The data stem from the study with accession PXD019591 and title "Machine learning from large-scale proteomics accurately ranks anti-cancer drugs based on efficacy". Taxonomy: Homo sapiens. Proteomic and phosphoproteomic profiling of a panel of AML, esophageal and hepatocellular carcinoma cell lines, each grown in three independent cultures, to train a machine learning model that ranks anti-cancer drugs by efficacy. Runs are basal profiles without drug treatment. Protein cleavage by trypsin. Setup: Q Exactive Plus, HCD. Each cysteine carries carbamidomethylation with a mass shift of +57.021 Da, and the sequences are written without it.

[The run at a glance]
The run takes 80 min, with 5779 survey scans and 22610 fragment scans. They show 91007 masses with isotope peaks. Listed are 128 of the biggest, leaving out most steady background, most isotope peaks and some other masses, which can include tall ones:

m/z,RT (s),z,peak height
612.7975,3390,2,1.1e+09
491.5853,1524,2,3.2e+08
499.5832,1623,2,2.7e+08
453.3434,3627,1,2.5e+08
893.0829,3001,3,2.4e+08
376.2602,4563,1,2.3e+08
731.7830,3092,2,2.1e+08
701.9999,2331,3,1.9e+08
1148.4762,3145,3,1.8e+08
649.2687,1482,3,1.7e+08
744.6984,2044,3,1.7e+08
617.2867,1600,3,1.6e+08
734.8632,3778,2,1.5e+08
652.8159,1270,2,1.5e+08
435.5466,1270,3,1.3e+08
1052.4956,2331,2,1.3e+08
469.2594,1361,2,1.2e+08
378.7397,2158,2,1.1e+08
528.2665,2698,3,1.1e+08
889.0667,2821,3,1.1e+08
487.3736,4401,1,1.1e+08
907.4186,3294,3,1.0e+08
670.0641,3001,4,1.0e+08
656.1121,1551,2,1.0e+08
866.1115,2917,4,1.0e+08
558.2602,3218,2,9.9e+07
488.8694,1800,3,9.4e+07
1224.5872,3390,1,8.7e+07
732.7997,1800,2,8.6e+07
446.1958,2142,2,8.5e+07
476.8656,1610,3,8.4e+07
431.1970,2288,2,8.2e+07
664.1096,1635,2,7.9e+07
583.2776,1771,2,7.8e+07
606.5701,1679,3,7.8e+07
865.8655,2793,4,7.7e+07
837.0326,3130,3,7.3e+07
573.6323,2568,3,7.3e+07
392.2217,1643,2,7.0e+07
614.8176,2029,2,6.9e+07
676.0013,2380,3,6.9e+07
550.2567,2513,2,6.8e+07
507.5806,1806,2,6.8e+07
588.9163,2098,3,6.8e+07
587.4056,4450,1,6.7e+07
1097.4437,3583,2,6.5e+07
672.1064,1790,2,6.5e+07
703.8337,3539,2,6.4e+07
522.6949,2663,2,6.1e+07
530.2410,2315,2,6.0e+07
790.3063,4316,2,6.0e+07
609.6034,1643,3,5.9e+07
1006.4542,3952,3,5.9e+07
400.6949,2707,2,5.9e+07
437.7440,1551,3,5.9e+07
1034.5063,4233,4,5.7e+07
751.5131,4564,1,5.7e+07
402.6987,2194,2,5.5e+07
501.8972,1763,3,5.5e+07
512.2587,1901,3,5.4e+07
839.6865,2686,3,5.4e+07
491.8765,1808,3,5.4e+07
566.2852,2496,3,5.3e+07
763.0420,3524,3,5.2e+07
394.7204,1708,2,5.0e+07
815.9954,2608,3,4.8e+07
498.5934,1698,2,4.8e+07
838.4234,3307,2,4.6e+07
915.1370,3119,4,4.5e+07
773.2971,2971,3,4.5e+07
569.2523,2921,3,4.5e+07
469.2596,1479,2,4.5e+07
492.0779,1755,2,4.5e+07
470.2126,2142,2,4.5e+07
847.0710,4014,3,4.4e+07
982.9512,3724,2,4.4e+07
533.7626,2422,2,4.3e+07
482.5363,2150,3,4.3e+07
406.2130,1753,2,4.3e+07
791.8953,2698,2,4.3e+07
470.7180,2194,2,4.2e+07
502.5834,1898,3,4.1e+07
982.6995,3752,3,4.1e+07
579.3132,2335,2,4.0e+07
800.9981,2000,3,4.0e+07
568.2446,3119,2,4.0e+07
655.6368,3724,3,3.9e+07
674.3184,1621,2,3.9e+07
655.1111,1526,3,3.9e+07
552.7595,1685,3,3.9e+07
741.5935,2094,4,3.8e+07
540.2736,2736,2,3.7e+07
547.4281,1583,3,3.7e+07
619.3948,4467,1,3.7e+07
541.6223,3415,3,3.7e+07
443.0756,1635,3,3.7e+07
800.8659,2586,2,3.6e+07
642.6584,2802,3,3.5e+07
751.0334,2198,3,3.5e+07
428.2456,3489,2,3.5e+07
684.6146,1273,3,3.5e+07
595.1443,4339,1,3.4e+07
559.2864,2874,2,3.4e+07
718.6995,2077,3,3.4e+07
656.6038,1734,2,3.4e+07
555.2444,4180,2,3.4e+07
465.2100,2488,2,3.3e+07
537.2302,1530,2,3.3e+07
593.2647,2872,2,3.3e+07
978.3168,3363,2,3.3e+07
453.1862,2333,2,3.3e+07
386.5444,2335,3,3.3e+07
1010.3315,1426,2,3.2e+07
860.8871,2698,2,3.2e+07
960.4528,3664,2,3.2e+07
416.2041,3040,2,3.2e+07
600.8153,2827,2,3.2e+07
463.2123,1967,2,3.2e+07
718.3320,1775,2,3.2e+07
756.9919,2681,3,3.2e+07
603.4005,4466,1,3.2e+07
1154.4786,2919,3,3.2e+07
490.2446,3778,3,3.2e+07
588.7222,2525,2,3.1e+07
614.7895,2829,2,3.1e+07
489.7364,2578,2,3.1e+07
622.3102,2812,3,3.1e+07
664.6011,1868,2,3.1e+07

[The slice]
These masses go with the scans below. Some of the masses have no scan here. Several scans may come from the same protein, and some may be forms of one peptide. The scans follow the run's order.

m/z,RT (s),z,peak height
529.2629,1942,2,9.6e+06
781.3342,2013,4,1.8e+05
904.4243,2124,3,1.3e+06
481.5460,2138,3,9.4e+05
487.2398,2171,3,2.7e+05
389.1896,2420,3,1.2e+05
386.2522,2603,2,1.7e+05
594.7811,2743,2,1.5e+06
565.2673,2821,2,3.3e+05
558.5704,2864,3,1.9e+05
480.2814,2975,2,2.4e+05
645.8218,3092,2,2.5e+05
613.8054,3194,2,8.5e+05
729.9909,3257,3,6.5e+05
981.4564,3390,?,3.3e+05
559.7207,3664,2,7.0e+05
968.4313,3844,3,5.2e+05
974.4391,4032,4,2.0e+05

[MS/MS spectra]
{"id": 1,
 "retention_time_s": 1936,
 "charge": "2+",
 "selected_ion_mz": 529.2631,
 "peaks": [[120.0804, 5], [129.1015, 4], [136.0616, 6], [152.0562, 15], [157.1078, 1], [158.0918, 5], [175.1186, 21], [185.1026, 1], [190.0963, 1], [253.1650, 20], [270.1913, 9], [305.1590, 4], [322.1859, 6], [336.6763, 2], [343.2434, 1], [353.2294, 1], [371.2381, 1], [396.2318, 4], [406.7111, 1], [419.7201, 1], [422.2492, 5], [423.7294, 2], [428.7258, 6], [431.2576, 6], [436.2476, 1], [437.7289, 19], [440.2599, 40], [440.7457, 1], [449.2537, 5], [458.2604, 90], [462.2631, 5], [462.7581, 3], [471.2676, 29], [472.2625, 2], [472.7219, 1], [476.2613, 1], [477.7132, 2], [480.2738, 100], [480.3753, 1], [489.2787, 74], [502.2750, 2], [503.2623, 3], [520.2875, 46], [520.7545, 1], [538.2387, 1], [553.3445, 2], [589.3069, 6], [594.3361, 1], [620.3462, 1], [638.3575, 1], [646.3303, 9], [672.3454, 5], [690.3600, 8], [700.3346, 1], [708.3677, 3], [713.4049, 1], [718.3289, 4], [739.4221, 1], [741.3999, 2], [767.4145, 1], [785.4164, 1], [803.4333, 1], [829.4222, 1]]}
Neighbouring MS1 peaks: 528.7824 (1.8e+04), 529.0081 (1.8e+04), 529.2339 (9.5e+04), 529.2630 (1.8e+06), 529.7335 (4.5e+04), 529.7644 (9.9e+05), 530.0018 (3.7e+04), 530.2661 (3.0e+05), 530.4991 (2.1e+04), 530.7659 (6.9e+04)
Possible identities:
#1 IRTS[+79.9663]PTFR (99%)
Matched peaks: 120.0804: imm. F | 157.1078: y1-H2O | 158.0918: y1-NH3 | 175.1186: y1 | 253.1650: b2-NH3 | 270.1913: b2 | 305.1590: y2-NH3 | 322.1859: y2 | 343.2434: a3 | 353.2294: b3-H2O | 371.2381: b3 | 423.7294: y7-H3PO4++ | 440.2599: b4-H3PO4 | 472.7219: y7++ | 480.2738: p-H3PO4++ | 502.2750: y4-H2O | 503.2623: y4-NH3 | 520.2875: y4 | 520.7545: p-NH3++ | 538.2387: b4 | 589.3069: y5-H3PO4 | 638.3575: b6-H3PO4 | 690.3600: y6-H3PO4 | 718.3289: b6-H2O | 785.4164: b7-H3PO4

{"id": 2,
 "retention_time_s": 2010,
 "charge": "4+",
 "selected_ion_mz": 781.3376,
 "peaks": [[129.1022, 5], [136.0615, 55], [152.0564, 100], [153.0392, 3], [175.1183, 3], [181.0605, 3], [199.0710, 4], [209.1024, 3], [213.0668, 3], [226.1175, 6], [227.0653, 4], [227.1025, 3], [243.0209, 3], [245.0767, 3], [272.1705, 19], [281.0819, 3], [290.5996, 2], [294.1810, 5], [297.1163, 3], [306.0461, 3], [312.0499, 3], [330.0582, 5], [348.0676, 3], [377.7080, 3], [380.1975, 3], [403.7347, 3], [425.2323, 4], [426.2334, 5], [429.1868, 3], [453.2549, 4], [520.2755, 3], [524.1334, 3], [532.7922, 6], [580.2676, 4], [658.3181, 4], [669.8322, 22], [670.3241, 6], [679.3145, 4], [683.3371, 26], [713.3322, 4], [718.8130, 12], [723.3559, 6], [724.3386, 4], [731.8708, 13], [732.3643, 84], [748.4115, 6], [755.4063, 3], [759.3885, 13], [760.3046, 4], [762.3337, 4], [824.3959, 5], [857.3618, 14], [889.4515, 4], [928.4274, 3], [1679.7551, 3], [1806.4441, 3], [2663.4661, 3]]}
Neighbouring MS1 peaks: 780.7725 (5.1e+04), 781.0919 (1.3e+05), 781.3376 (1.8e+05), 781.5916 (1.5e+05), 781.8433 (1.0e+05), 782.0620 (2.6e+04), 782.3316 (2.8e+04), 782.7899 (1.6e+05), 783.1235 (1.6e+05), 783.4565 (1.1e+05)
Possible identities: no confident match

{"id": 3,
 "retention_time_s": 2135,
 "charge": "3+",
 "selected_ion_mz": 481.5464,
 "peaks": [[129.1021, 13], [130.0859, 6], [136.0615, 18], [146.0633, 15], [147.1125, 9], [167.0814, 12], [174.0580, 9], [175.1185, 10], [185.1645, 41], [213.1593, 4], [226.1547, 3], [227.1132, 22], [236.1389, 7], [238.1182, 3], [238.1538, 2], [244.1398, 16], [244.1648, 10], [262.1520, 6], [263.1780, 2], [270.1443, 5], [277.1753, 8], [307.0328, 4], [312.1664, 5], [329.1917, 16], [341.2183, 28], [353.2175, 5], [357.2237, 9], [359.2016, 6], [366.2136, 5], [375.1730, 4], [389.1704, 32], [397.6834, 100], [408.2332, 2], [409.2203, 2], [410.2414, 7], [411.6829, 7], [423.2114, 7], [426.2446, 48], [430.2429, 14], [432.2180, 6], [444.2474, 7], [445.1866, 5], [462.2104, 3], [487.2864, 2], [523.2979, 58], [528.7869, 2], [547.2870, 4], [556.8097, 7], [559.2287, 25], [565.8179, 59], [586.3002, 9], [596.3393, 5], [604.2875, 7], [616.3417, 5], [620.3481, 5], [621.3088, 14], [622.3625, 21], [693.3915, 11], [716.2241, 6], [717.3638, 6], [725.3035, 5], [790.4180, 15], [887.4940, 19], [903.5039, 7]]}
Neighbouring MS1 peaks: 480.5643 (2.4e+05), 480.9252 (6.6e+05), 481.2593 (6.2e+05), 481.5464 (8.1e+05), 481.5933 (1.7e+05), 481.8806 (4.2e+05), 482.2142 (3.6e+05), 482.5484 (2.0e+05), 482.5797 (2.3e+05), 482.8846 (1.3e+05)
Possible identities:
#1 [+42.0106]-MDRNPS[+79.9663]PPPPGR (99%)
Matched peaks: 146.0633: a1 | 174.0580: b1 | 175.1185: y1 | 262.1520: y5++ | 312.1664: y3-NH3 | 329.1917: y3 | 408.2332: y4-H2O | 409.2203: y4-NH3 | 411.6829: b7-H3PO4++ | 426.2446: y4 | 445.1866: b3 | 523.2979: y5 | 528.7869: y10-H3PO4++ | 559.2287: b4 | 586.3002: y11-H3PO4++ | 620.3481: y6 | 725.3035: b6-H3PO4

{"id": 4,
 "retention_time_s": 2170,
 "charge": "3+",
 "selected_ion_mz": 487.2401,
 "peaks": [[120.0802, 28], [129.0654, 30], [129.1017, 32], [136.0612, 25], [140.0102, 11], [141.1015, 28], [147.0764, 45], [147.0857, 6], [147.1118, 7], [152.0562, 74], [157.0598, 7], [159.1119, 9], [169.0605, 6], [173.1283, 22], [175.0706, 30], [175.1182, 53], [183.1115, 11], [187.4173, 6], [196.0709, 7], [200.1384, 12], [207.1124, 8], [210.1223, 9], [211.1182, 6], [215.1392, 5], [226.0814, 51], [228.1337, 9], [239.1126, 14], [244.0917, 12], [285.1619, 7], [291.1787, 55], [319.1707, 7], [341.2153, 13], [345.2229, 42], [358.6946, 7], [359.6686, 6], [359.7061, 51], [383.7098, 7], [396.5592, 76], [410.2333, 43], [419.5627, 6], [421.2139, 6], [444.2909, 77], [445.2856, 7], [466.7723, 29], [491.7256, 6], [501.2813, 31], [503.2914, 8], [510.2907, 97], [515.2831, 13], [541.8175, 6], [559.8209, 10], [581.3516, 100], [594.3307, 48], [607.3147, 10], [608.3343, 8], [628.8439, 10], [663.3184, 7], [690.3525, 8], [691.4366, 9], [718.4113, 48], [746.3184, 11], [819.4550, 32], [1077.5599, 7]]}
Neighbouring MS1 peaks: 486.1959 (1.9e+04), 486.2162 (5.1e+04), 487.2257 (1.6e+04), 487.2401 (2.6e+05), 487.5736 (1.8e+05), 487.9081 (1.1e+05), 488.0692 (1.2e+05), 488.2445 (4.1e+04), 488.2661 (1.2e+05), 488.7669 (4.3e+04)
Possible identities:
#1 SSS[+79.9663]VSLTHHVGLR (95%)
Matched peaks: 147.0764: a2 | 157.0598: b2-H2O | 175.0706: b2 | 175.1182: y1 | 211.1182: internal TH-CO | 215.1392: internal LT | 239.1126: internal TH | 244.0917: b3-H3PO4 | 291.1787: y5++ | 345.2229: y3 | 359.7061: y6++ | 410.2333: y7++ | 444.2909: y4 | 466.7723: y8++ | 501.2813: y9-H2O++ | 510.2907: y9++ | 559.8209: y10++ | 581.3516: y5 | 594.3307: y11-H3PO4++ | 718.4113: y6 | 819.4550: y7

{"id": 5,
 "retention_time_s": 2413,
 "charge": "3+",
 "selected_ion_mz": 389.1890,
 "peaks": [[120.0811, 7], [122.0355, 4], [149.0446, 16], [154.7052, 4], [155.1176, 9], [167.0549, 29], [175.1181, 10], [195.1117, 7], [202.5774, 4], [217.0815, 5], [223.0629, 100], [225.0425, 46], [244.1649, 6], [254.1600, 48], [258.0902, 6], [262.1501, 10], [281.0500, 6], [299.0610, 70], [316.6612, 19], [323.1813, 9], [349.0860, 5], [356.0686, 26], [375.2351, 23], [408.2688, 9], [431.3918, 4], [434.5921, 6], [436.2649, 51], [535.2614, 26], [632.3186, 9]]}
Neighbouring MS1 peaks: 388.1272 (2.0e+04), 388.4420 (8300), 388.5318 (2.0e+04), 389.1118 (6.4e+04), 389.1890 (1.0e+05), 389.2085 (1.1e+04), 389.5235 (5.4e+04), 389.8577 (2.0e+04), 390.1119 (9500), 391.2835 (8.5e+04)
Possible identities:
#1 RPS[+79.9663]LPCISR (99%)
Matched peaks: 175.1181: y1 | 254.1600: b2 | 262.1501: y2 | 316.6612: y5++ | 323.1813: b3-H3PO4 | 375.2351: y3 | 436.2649: b4-H3PO4 | 535.2614: y4 | 632.3186: y5

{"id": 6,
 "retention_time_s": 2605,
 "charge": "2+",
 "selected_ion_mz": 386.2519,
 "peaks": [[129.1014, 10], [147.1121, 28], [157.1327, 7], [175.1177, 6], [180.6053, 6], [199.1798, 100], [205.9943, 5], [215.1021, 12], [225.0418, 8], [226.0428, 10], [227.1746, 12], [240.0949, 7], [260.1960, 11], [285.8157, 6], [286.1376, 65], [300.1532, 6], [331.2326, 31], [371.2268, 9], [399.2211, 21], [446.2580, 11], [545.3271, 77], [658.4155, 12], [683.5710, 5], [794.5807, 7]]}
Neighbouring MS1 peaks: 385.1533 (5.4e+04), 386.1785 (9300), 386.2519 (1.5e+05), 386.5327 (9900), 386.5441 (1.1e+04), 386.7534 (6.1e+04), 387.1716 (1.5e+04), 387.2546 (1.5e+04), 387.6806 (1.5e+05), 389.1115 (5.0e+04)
Possible identities:
#1 LIVDAIK (99%)
Matched peaks: 129.1014: y1-H2O | 147.1121: y1 | 199.1798: a2 | 215.1021: internal VD | 227.1746: b2 | 260.1960: y2 | 286.1376: internal VDA | 300.1532: internal DAI | 331.2326: y3 | 399.2211: internal IVDA | 446.2580: y4 | 545.3271: y5 | 658.4155: y6

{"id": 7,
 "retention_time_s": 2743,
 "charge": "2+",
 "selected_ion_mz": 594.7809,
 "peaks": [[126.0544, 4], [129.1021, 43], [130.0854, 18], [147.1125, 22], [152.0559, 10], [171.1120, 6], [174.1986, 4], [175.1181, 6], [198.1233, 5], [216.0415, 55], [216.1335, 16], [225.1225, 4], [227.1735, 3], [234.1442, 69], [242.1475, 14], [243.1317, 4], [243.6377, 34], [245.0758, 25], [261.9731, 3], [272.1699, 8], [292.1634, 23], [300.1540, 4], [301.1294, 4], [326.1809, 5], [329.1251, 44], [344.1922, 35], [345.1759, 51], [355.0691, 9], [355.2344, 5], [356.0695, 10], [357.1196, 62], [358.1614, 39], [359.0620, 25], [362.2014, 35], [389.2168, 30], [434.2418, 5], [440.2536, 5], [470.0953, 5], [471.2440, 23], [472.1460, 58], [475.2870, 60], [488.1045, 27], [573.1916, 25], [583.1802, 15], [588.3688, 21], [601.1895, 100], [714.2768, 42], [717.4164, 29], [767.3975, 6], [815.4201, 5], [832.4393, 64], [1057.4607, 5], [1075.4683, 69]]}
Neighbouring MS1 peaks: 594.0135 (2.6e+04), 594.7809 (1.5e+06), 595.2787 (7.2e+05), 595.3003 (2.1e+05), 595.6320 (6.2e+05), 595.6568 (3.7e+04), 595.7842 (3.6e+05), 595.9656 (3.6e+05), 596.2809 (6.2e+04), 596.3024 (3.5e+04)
Possible identities:
#1 IY[+79.9663]DEILQSK (99%)
Matched peaks: 129.1021: y1-H2O | 130.0854: y1-NH3 | 147.1125: y1 | 216.0415: imm. Y(ph) | 216.1335: y2-H2O | 225.1225: internal EI-H2O | 227.1735: internal IL | 234.1442: y2 | 242.1475: internal LQ | 243.1317: internal EI | 245.0758: internal DE | 329.1251: a2 | 344.1922: y3-H2O | 345.1759: y3-NH3 | 355.2344: internal ILQ | 357.1196: b2 | 358.1614: internal DEI | 359.0620: internal Y[+79.9663]D | 362.2014: y3 | 470.0953: internal Y[+79.9663]DE-H2O | 471.2440: internal DEIL | 472.1460: b3 | 475.2870: y4 | 488.1045: internal Y[+79.9663]DE | 573.1916: a4 | 583.1802: b4-H2O | 588.3688: y5 | 601.1895: b4 | 714.2768: b5 | 717.4164: y6 | 815.4201: y7-NH3 | 832.4393: y7 | 1057.4607: y8-H2O | 1075.4683: y8

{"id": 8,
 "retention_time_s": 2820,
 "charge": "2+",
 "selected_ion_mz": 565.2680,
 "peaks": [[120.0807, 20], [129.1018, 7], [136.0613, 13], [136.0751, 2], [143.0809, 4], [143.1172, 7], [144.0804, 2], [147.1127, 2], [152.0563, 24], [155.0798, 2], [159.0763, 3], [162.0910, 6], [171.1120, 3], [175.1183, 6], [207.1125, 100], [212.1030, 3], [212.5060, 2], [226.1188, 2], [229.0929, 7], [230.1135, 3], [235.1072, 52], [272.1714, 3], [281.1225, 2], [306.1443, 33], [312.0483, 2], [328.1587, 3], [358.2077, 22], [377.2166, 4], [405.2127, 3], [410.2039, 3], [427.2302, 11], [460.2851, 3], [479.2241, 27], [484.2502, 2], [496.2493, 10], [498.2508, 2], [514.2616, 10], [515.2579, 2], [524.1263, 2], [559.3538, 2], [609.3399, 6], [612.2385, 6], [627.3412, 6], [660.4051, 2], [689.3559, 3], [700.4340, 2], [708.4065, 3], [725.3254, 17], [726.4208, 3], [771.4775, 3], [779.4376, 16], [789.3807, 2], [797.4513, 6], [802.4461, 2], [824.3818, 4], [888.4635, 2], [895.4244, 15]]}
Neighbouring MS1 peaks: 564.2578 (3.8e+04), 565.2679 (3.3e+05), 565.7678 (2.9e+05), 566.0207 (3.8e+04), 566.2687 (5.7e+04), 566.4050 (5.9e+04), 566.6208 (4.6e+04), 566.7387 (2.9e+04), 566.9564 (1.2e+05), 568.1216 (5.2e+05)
Possible identities: unassigned

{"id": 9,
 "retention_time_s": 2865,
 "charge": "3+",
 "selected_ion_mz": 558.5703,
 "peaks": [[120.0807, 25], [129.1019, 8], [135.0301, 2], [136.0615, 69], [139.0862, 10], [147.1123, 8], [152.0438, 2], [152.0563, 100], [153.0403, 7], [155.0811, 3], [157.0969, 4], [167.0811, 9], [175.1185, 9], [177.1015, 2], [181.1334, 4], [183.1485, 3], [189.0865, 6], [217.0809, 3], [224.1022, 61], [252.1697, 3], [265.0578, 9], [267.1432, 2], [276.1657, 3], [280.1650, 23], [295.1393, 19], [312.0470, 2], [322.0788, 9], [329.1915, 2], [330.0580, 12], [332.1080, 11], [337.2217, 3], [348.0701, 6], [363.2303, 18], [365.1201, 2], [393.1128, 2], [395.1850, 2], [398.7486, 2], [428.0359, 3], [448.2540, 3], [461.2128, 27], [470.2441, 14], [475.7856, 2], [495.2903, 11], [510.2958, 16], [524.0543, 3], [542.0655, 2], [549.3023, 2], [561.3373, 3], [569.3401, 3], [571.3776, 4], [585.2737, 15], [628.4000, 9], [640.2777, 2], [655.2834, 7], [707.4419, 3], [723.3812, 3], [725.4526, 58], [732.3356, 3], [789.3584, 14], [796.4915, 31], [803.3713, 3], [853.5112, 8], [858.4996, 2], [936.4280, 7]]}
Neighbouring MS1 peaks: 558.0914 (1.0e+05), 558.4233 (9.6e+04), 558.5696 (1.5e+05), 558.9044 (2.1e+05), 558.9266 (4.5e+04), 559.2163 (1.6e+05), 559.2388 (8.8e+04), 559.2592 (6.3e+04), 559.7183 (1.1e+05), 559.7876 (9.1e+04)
Possible identities:
#1 S[+79.9663]PISN[+0.9840]GTFGFDGHTR (90%)
Matched peaks: 120.0807: imm. F | 167.0811: b2-H3PO4 | 175.1185: y1 | 265.0578: b2 | 276.1657: y2 | 280.1650: b3-H3PO4 | 395.1850: y7++ | 470.2441: y4 | 585.2737: y5 | 732.3356: y6 | 789.3584: y7 | 936.4280: y8

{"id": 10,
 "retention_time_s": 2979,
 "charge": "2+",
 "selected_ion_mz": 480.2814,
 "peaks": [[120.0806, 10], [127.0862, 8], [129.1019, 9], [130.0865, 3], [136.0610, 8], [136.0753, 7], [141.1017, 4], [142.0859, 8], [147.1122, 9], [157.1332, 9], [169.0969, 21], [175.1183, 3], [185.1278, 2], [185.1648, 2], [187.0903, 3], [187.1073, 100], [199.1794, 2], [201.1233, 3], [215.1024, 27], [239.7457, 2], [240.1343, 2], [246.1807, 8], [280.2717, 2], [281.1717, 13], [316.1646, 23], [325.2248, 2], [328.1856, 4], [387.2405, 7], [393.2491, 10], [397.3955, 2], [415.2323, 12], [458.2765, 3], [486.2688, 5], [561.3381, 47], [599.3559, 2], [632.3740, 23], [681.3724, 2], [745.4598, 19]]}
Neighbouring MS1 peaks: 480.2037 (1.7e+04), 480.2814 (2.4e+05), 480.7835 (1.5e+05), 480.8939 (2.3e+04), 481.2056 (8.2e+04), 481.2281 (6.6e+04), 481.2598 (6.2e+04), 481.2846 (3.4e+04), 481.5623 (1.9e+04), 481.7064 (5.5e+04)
Possible identities:
#1 DVIAPAFVK (99%)
Matched peaks: 120.0806: imm. F | 129.1019: y1-H2O | 130.0865: y1-NH3 | 141.1017: internal AP-CO | 147.1122: y1 | 157.1332: internal IA-CO | 169.0969: internal AP | 185.1278: internal IA | 187.1073: a2 | 215.1024: b2 | 240.1343: internal APA | 246.1807: y2 | 281.1717: y5++ | 316.1646: internal PAF | 328.1856: b3 | 393.2491: y3 | 415.2323: internal PAFV | 561.3381: y5 | 632.3740: y6 | 745.4598: y7

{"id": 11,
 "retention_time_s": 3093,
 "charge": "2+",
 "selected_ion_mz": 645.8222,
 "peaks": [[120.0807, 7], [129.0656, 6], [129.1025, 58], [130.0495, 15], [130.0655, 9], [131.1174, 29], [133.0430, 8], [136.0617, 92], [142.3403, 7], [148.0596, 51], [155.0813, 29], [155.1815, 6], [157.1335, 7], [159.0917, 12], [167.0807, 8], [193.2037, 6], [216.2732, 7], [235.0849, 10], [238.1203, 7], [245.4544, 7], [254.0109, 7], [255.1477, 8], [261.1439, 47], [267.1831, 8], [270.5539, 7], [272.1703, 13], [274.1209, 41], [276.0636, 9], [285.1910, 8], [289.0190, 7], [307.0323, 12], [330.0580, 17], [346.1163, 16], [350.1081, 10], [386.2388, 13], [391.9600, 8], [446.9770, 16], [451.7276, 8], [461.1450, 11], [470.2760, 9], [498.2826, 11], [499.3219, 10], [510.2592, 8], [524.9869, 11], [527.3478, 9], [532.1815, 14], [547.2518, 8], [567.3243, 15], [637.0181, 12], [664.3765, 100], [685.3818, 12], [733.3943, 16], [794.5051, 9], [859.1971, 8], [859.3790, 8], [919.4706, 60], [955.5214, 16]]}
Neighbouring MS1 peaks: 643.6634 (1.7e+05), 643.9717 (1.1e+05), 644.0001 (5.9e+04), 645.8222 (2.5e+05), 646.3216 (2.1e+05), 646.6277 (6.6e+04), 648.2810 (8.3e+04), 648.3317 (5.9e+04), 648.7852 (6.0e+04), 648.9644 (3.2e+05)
Possible identities:
#1 [+43.0058]-KITIADCGQLE (85%)
Matched peaks: 130.0495: y1-H2O | 133.0430: imm. C(cam) | 148.0596: y1 | 261.1439: y2 | 267.1831: b2-H2O | 285.1910: b2 | 386.2388: b3 | 451.7276: b8++ | 499.3219: b4 | 685.3818: b6

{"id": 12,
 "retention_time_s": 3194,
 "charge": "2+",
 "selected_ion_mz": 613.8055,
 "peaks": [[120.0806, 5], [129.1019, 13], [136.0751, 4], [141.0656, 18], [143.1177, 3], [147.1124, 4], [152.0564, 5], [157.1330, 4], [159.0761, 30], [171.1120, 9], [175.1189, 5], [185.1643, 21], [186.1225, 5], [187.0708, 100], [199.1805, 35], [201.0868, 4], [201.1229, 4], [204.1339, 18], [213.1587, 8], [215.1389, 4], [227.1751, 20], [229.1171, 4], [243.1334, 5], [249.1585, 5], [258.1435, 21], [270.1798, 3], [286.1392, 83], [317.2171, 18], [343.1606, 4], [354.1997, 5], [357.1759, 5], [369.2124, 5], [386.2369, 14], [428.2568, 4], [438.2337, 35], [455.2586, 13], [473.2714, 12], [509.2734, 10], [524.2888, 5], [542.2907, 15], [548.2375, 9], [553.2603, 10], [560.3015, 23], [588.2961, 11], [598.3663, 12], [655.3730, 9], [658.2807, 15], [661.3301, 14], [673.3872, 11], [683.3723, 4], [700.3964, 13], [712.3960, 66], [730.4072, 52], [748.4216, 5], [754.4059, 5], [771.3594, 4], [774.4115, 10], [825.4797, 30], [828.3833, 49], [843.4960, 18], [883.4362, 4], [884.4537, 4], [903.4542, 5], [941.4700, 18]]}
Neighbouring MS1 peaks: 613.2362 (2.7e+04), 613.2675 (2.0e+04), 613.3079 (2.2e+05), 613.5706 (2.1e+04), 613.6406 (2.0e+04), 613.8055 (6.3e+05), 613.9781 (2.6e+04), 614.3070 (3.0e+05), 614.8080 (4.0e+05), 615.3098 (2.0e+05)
Possible identities:
#1 GEVLGLSSS[+79.9663]LGK (75%)
#2 GEVLGLSS[+79.9663]SLGK (15%)
#3 GEVLGLS[+79.9663]SSLGK (10%)
The peaks do not settle the modification site.
Matched peaks (top candidate): 129.1019: y1-H2O | 143.1177: internal LG-CO | 147.1124: y1 | 159.0761: a2 | 171.1120: internal LG | 185.1643: internal VL-CO | 186.1225: y2-H2O | 187.0708: b2 | 201.1229: internal LS | 204.1339: y2 | 213.1587: internal VL | 229.1171: internal EV | 258.1435: a3 | 270.1798: internal VLG | 286.1392: b3 | 317.2171: y3 | 386.2369: y4-H3PO4 | 438.2337: b5-H2O | 473.2714: y5-H3PO4 | 560.3015: y6-H3PO4 | 658.2807: y6 | 673.3872: y7-H3PO4 | 730.4072: y8-H3PO4 | 771.3594: y7 | 828.3833: y8 | 843.4960: y9-H3PO4 | 941.4700: y9

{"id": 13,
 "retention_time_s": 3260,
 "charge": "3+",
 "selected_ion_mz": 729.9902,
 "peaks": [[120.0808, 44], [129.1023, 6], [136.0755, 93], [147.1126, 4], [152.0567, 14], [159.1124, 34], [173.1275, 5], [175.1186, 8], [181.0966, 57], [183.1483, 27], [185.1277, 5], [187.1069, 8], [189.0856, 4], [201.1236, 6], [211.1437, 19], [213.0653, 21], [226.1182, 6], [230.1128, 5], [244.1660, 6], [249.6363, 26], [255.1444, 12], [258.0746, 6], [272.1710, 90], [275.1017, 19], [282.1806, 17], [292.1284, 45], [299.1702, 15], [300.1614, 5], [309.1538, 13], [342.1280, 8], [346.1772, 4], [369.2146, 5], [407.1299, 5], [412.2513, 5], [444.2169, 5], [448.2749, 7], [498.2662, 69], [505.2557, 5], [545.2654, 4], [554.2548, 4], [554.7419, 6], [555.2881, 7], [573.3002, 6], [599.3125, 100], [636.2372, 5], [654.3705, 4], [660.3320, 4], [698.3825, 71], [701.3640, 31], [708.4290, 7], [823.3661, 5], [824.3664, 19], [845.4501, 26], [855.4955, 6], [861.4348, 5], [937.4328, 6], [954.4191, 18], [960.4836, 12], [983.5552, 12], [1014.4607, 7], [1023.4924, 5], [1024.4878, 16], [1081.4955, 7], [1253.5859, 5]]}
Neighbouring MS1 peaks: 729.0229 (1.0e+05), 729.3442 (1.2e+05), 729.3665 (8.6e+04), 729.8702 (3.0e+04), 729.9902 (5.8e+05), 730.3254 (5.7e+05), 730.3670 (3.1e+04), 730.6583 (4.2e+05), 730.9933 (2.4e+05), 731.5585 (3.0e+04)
Possible identities:
#1 YQPLASTAS[+79.9663]DNDFVTPEPR (75%)
#2 YQPLAST[+79.9663]ASDNDFVTPEPR (20%)
The peaks do not settle the modification site.
Matched peaks (top candidate): 120.0808: imm. F | 136.0755: imm. Y | 173.1275: internal VT-CO | 175.1186: y1 | 183.1483: internal PL-CO | 185.1277: internal LA | 189.0856: internal ST | 201.1236: internal VT | 211.1437: internal PL | 226.1182: internal QP | 249.6363: y4++ | 255.1444: y2-NH3 | 272.1710: y2 | 275.1017: b2-NH3 | 282.1806: internal PLA | 292.1284: b2 | 300.1614: y5++ | 369.2146: internal PLAS | 498.2662: y4 | 555.2881: b5-H2O | 573.3002: b5 | 599.3125: y5 | 660.3320: b6 | 698.3825: y6 | 845.4501: y7 | 960.4836: y8

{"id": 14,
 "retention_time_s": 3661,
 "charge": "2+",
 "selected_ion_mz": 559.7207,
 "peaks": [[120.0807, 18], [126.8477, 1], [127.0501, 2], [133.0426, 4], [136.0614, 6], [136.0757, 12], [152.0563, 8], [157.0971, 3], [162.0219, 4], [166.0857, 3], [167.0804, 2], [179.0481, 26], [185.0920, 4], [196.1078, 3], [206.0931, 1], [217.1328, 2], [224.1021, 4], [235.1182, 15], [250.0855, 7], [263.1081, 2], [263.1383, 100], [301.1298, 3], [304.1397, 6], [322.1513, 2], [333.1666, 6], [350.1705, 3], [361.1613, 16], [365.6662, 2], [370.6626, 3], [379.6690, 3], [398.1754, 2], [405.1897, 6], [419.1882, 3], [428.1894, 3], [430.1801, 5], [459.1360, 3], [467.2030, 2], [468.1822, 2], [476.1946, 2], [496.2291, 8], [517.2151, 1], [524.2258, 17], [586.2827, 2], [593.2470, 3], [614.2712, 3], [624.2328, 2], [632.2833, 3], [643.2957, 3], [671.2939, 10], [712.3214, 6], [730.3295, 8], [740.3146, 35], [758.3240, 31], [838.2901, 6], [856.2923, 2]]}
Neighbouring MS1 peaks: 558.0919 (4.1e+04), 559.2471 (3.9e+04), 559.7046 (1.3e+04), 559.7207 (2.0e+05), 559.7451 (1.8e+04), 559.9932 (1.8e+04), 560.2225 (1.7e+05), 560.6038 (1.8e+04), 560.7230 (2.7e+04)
Possible identities:
#1 GS[+79.9663]PHYFSPF (99%)
Matched peaks: 120.0807: imm. F | 127.0501: b2-H3PO4 | 136.0757: imm. Y | 157.0971: internal SP-CO | 166.0857: y1 | 167.0804: internal SP-H2O | 185.0920: internal SP | 224.1021: b3-H3PO4 | 235.1182: internal PH | 263.1383: y2 | 301.1298: internal HY | 350.1705: y3 | 361.1613: b4-H3PO4 | 379.6690: b7-H3PO4++ | 428.1894: b8-H3PO4++ | 459.1360: b4 | 524.2258: b5-H3PO4 | 632.2833: internal PHYFS | 671.2939: b6-H3PO4 | 758.3240: b7-H3PO4 | 838.2901: b7-H2O | 856.2923: b7

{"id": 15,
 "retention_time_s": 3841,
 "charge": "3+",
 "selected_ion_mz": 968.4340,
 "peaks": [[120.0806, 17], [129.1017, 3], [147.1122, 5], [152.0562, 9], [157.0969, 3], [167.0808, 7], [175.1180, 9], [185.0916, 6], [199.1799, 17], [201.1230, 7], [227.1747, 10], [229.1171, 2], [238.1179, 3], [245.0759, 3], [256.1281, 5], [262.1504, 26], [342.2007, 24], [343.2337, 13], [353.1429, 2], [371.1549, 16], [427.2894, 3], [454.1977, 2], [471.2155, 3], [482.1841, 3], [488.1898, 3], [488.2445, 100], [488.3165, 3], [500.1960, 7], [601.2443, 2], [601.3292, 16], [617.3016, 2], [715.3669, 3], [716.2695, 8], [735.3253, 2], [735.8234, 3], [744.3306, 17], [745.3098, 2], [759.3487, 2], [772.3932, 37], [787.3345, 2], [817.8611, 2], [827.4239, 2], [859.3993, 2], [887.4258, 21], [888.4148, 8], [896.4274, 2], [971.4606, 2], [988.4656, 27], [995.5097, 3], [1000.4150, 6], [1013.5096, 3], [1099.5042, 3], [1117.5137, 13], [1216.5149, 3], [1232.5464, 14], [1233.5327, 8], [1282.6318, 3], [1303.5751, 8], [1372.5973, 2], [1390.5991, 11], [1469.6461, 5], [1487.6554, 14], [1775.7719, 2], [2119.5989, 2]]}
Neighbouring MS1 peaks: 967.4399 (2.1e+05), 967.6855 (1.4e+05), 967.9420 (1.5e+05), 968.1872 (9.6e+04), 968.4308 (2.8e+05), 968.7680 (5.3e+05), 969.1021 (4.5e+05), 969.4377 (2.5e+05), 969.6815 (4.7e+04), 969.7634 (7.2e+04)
Possible identities:
#1 LLDLS[+79.9663]DSTSVASFPSADETDGNLPESR (25%)
#2 LLDLSDS[+79.9663]TSVASFPSADETDGNLPESR (25%)
#3 LLDLSDSTS[+79.9663]VASFPSADETDGNLPESR (20%)
#4 LLDLSDSTSVAS[+79.9663]FPSADETDGNLPESR (15%)
The peaks do not settle the modification site.
Matched peaks (top candidate): 120.0806: imm. F | 157.0969: internal PS-CO | 167.0808: internal PS-H2O | 175.1180: y1 | 185.0916: internal PS | 199.1799: a2 | 201.1230: internal LD-CO | 227.1747: b2 | 229.1171: internal LD | 238.1179: internal PSA-H2O | 245.0759: internal DE | 256.1281: internal PSA | 262.1504: y2 | 342.2007: b3 | 371.1549: internal PSAD | 471.2155: y4-NH3 | 488.2445: y4 | 500.1960: internal PSADE | 601.2443: internal PSADET | 601.3292: y5 | 715.3669: y6 | 735.3253: y14-H2O++ | 735.8234: y14-NH3++ | 744.3306: y14++ | 772.3932: y7 | 817.8611: y15++ | 887.4258: y8 | 988.4656: y9 | 1013.5096: b10-H3PO4 | 1099.5042: y10-H2O | 1117.5137: y10 | 1232.5464: y11 | 1303.5751: y12 | 1372.5973: y13-H2O | 1390.5991: y13 | 1469.6461: y14-H2O | 1487.6554: y14 | 1775.7719: y17-NH3

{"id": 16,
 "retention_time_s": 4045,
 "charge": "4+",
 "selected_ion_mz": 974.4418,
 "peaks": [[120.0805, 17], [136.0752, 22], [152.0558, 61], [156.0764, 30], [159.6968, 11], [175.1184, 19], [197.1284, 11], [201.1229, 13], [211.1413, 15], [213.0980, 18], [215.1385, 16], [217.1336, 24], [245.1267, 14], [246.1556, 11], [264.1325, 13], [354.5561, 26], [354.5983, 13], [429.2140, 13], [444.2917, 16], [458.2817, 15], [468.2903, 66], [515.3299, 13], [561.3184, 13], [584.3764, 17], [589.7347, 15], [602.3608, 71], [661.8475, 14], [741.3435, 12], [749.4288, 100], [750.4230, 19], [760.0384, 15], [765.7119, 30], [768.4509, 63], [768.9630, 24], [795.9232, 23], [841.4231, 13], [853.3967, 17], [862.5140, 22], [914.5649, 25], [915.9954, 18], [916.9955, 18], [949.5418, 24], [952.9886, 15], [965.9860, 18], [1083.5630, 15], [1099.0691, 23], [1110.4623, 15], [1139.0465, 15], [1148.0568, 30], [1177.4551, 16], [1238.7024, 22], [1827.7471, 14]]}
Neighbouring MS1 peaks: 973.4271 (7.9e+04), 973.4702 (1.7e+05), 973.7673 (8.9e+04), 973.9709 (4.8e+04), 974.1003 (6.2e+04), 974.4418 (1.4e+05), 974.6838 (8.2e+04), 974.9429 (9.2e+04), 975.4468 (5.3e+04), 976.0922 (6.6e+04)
Possible identities: not identified

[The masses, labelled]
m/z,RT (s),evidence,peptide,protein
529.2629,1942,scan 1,IRTS[+79.9663]PTFR,RPL23A
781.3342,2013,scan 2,unknown,-
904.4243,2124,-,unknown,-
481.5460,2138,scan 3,[+42.0106]-MDRNPS[+79.9663]PPPPGR,SAAL1
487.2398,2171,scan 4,SSS[+79.9663]VSLTHHVGLR,PDE3B
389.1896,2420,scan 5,RPS[+79.9663]LPCISR,PDE3B
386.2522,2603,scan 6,LIVDAIK,"ENO1 of Saccharomyces cerevisiae, a contaminant"
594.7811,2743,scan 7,IY[+79.9663]DEILQSK,CD84
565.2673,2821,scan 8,unknown,-
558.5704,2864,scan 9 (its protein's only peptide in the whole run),S[+79.9663]PISN[+0.9840]GTFGFDGHTR,SLC20A2 (rests on one peptide)
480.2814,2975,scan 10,DVIAPAFVK,"ENO1 of Saccharomyces cerevisiae, a contaminant"
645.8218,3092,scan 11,[+43.0058]-KITIADCGQLE,PPIA
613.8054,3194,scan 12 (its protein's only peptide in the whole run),GEVLGLSSS[+79.9663]LGK (site uncertain),HPS4 (rests on one peptide)
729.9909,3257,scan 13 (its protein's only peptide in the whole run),YQPLASTAS[+79.9663]DNDFVTPEPR (site uncertain),NCAPD2 (rests on one peptide)
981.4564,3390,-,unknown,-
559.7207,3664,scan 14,GS[+79.9663]PHYFSPF,SRSF9
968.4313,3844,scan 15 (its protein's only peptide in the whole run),LLDLS[+79.9663]DSTSVASFPSADETDGNLPESR (site uncertain),ROCK1 (rests on one peptide)
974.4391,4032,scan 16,unknown,-

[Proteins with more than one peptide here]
- Scans 4 and 5: 2 peptides of cGMP-inhibited 3',5'-cyclic phosphodiesterase 3B (PDE3B, Q13370). These scans cover residues 316-324 and 493-505 of its 1112 residues.
- Scans 6 and 10: 2 peptides of Enolase 1 (ENO1, P00924, Saccharomyces cerevisiae), a common contaminant. These scans cover residues 71-79 and 228-234 of its 437 residues.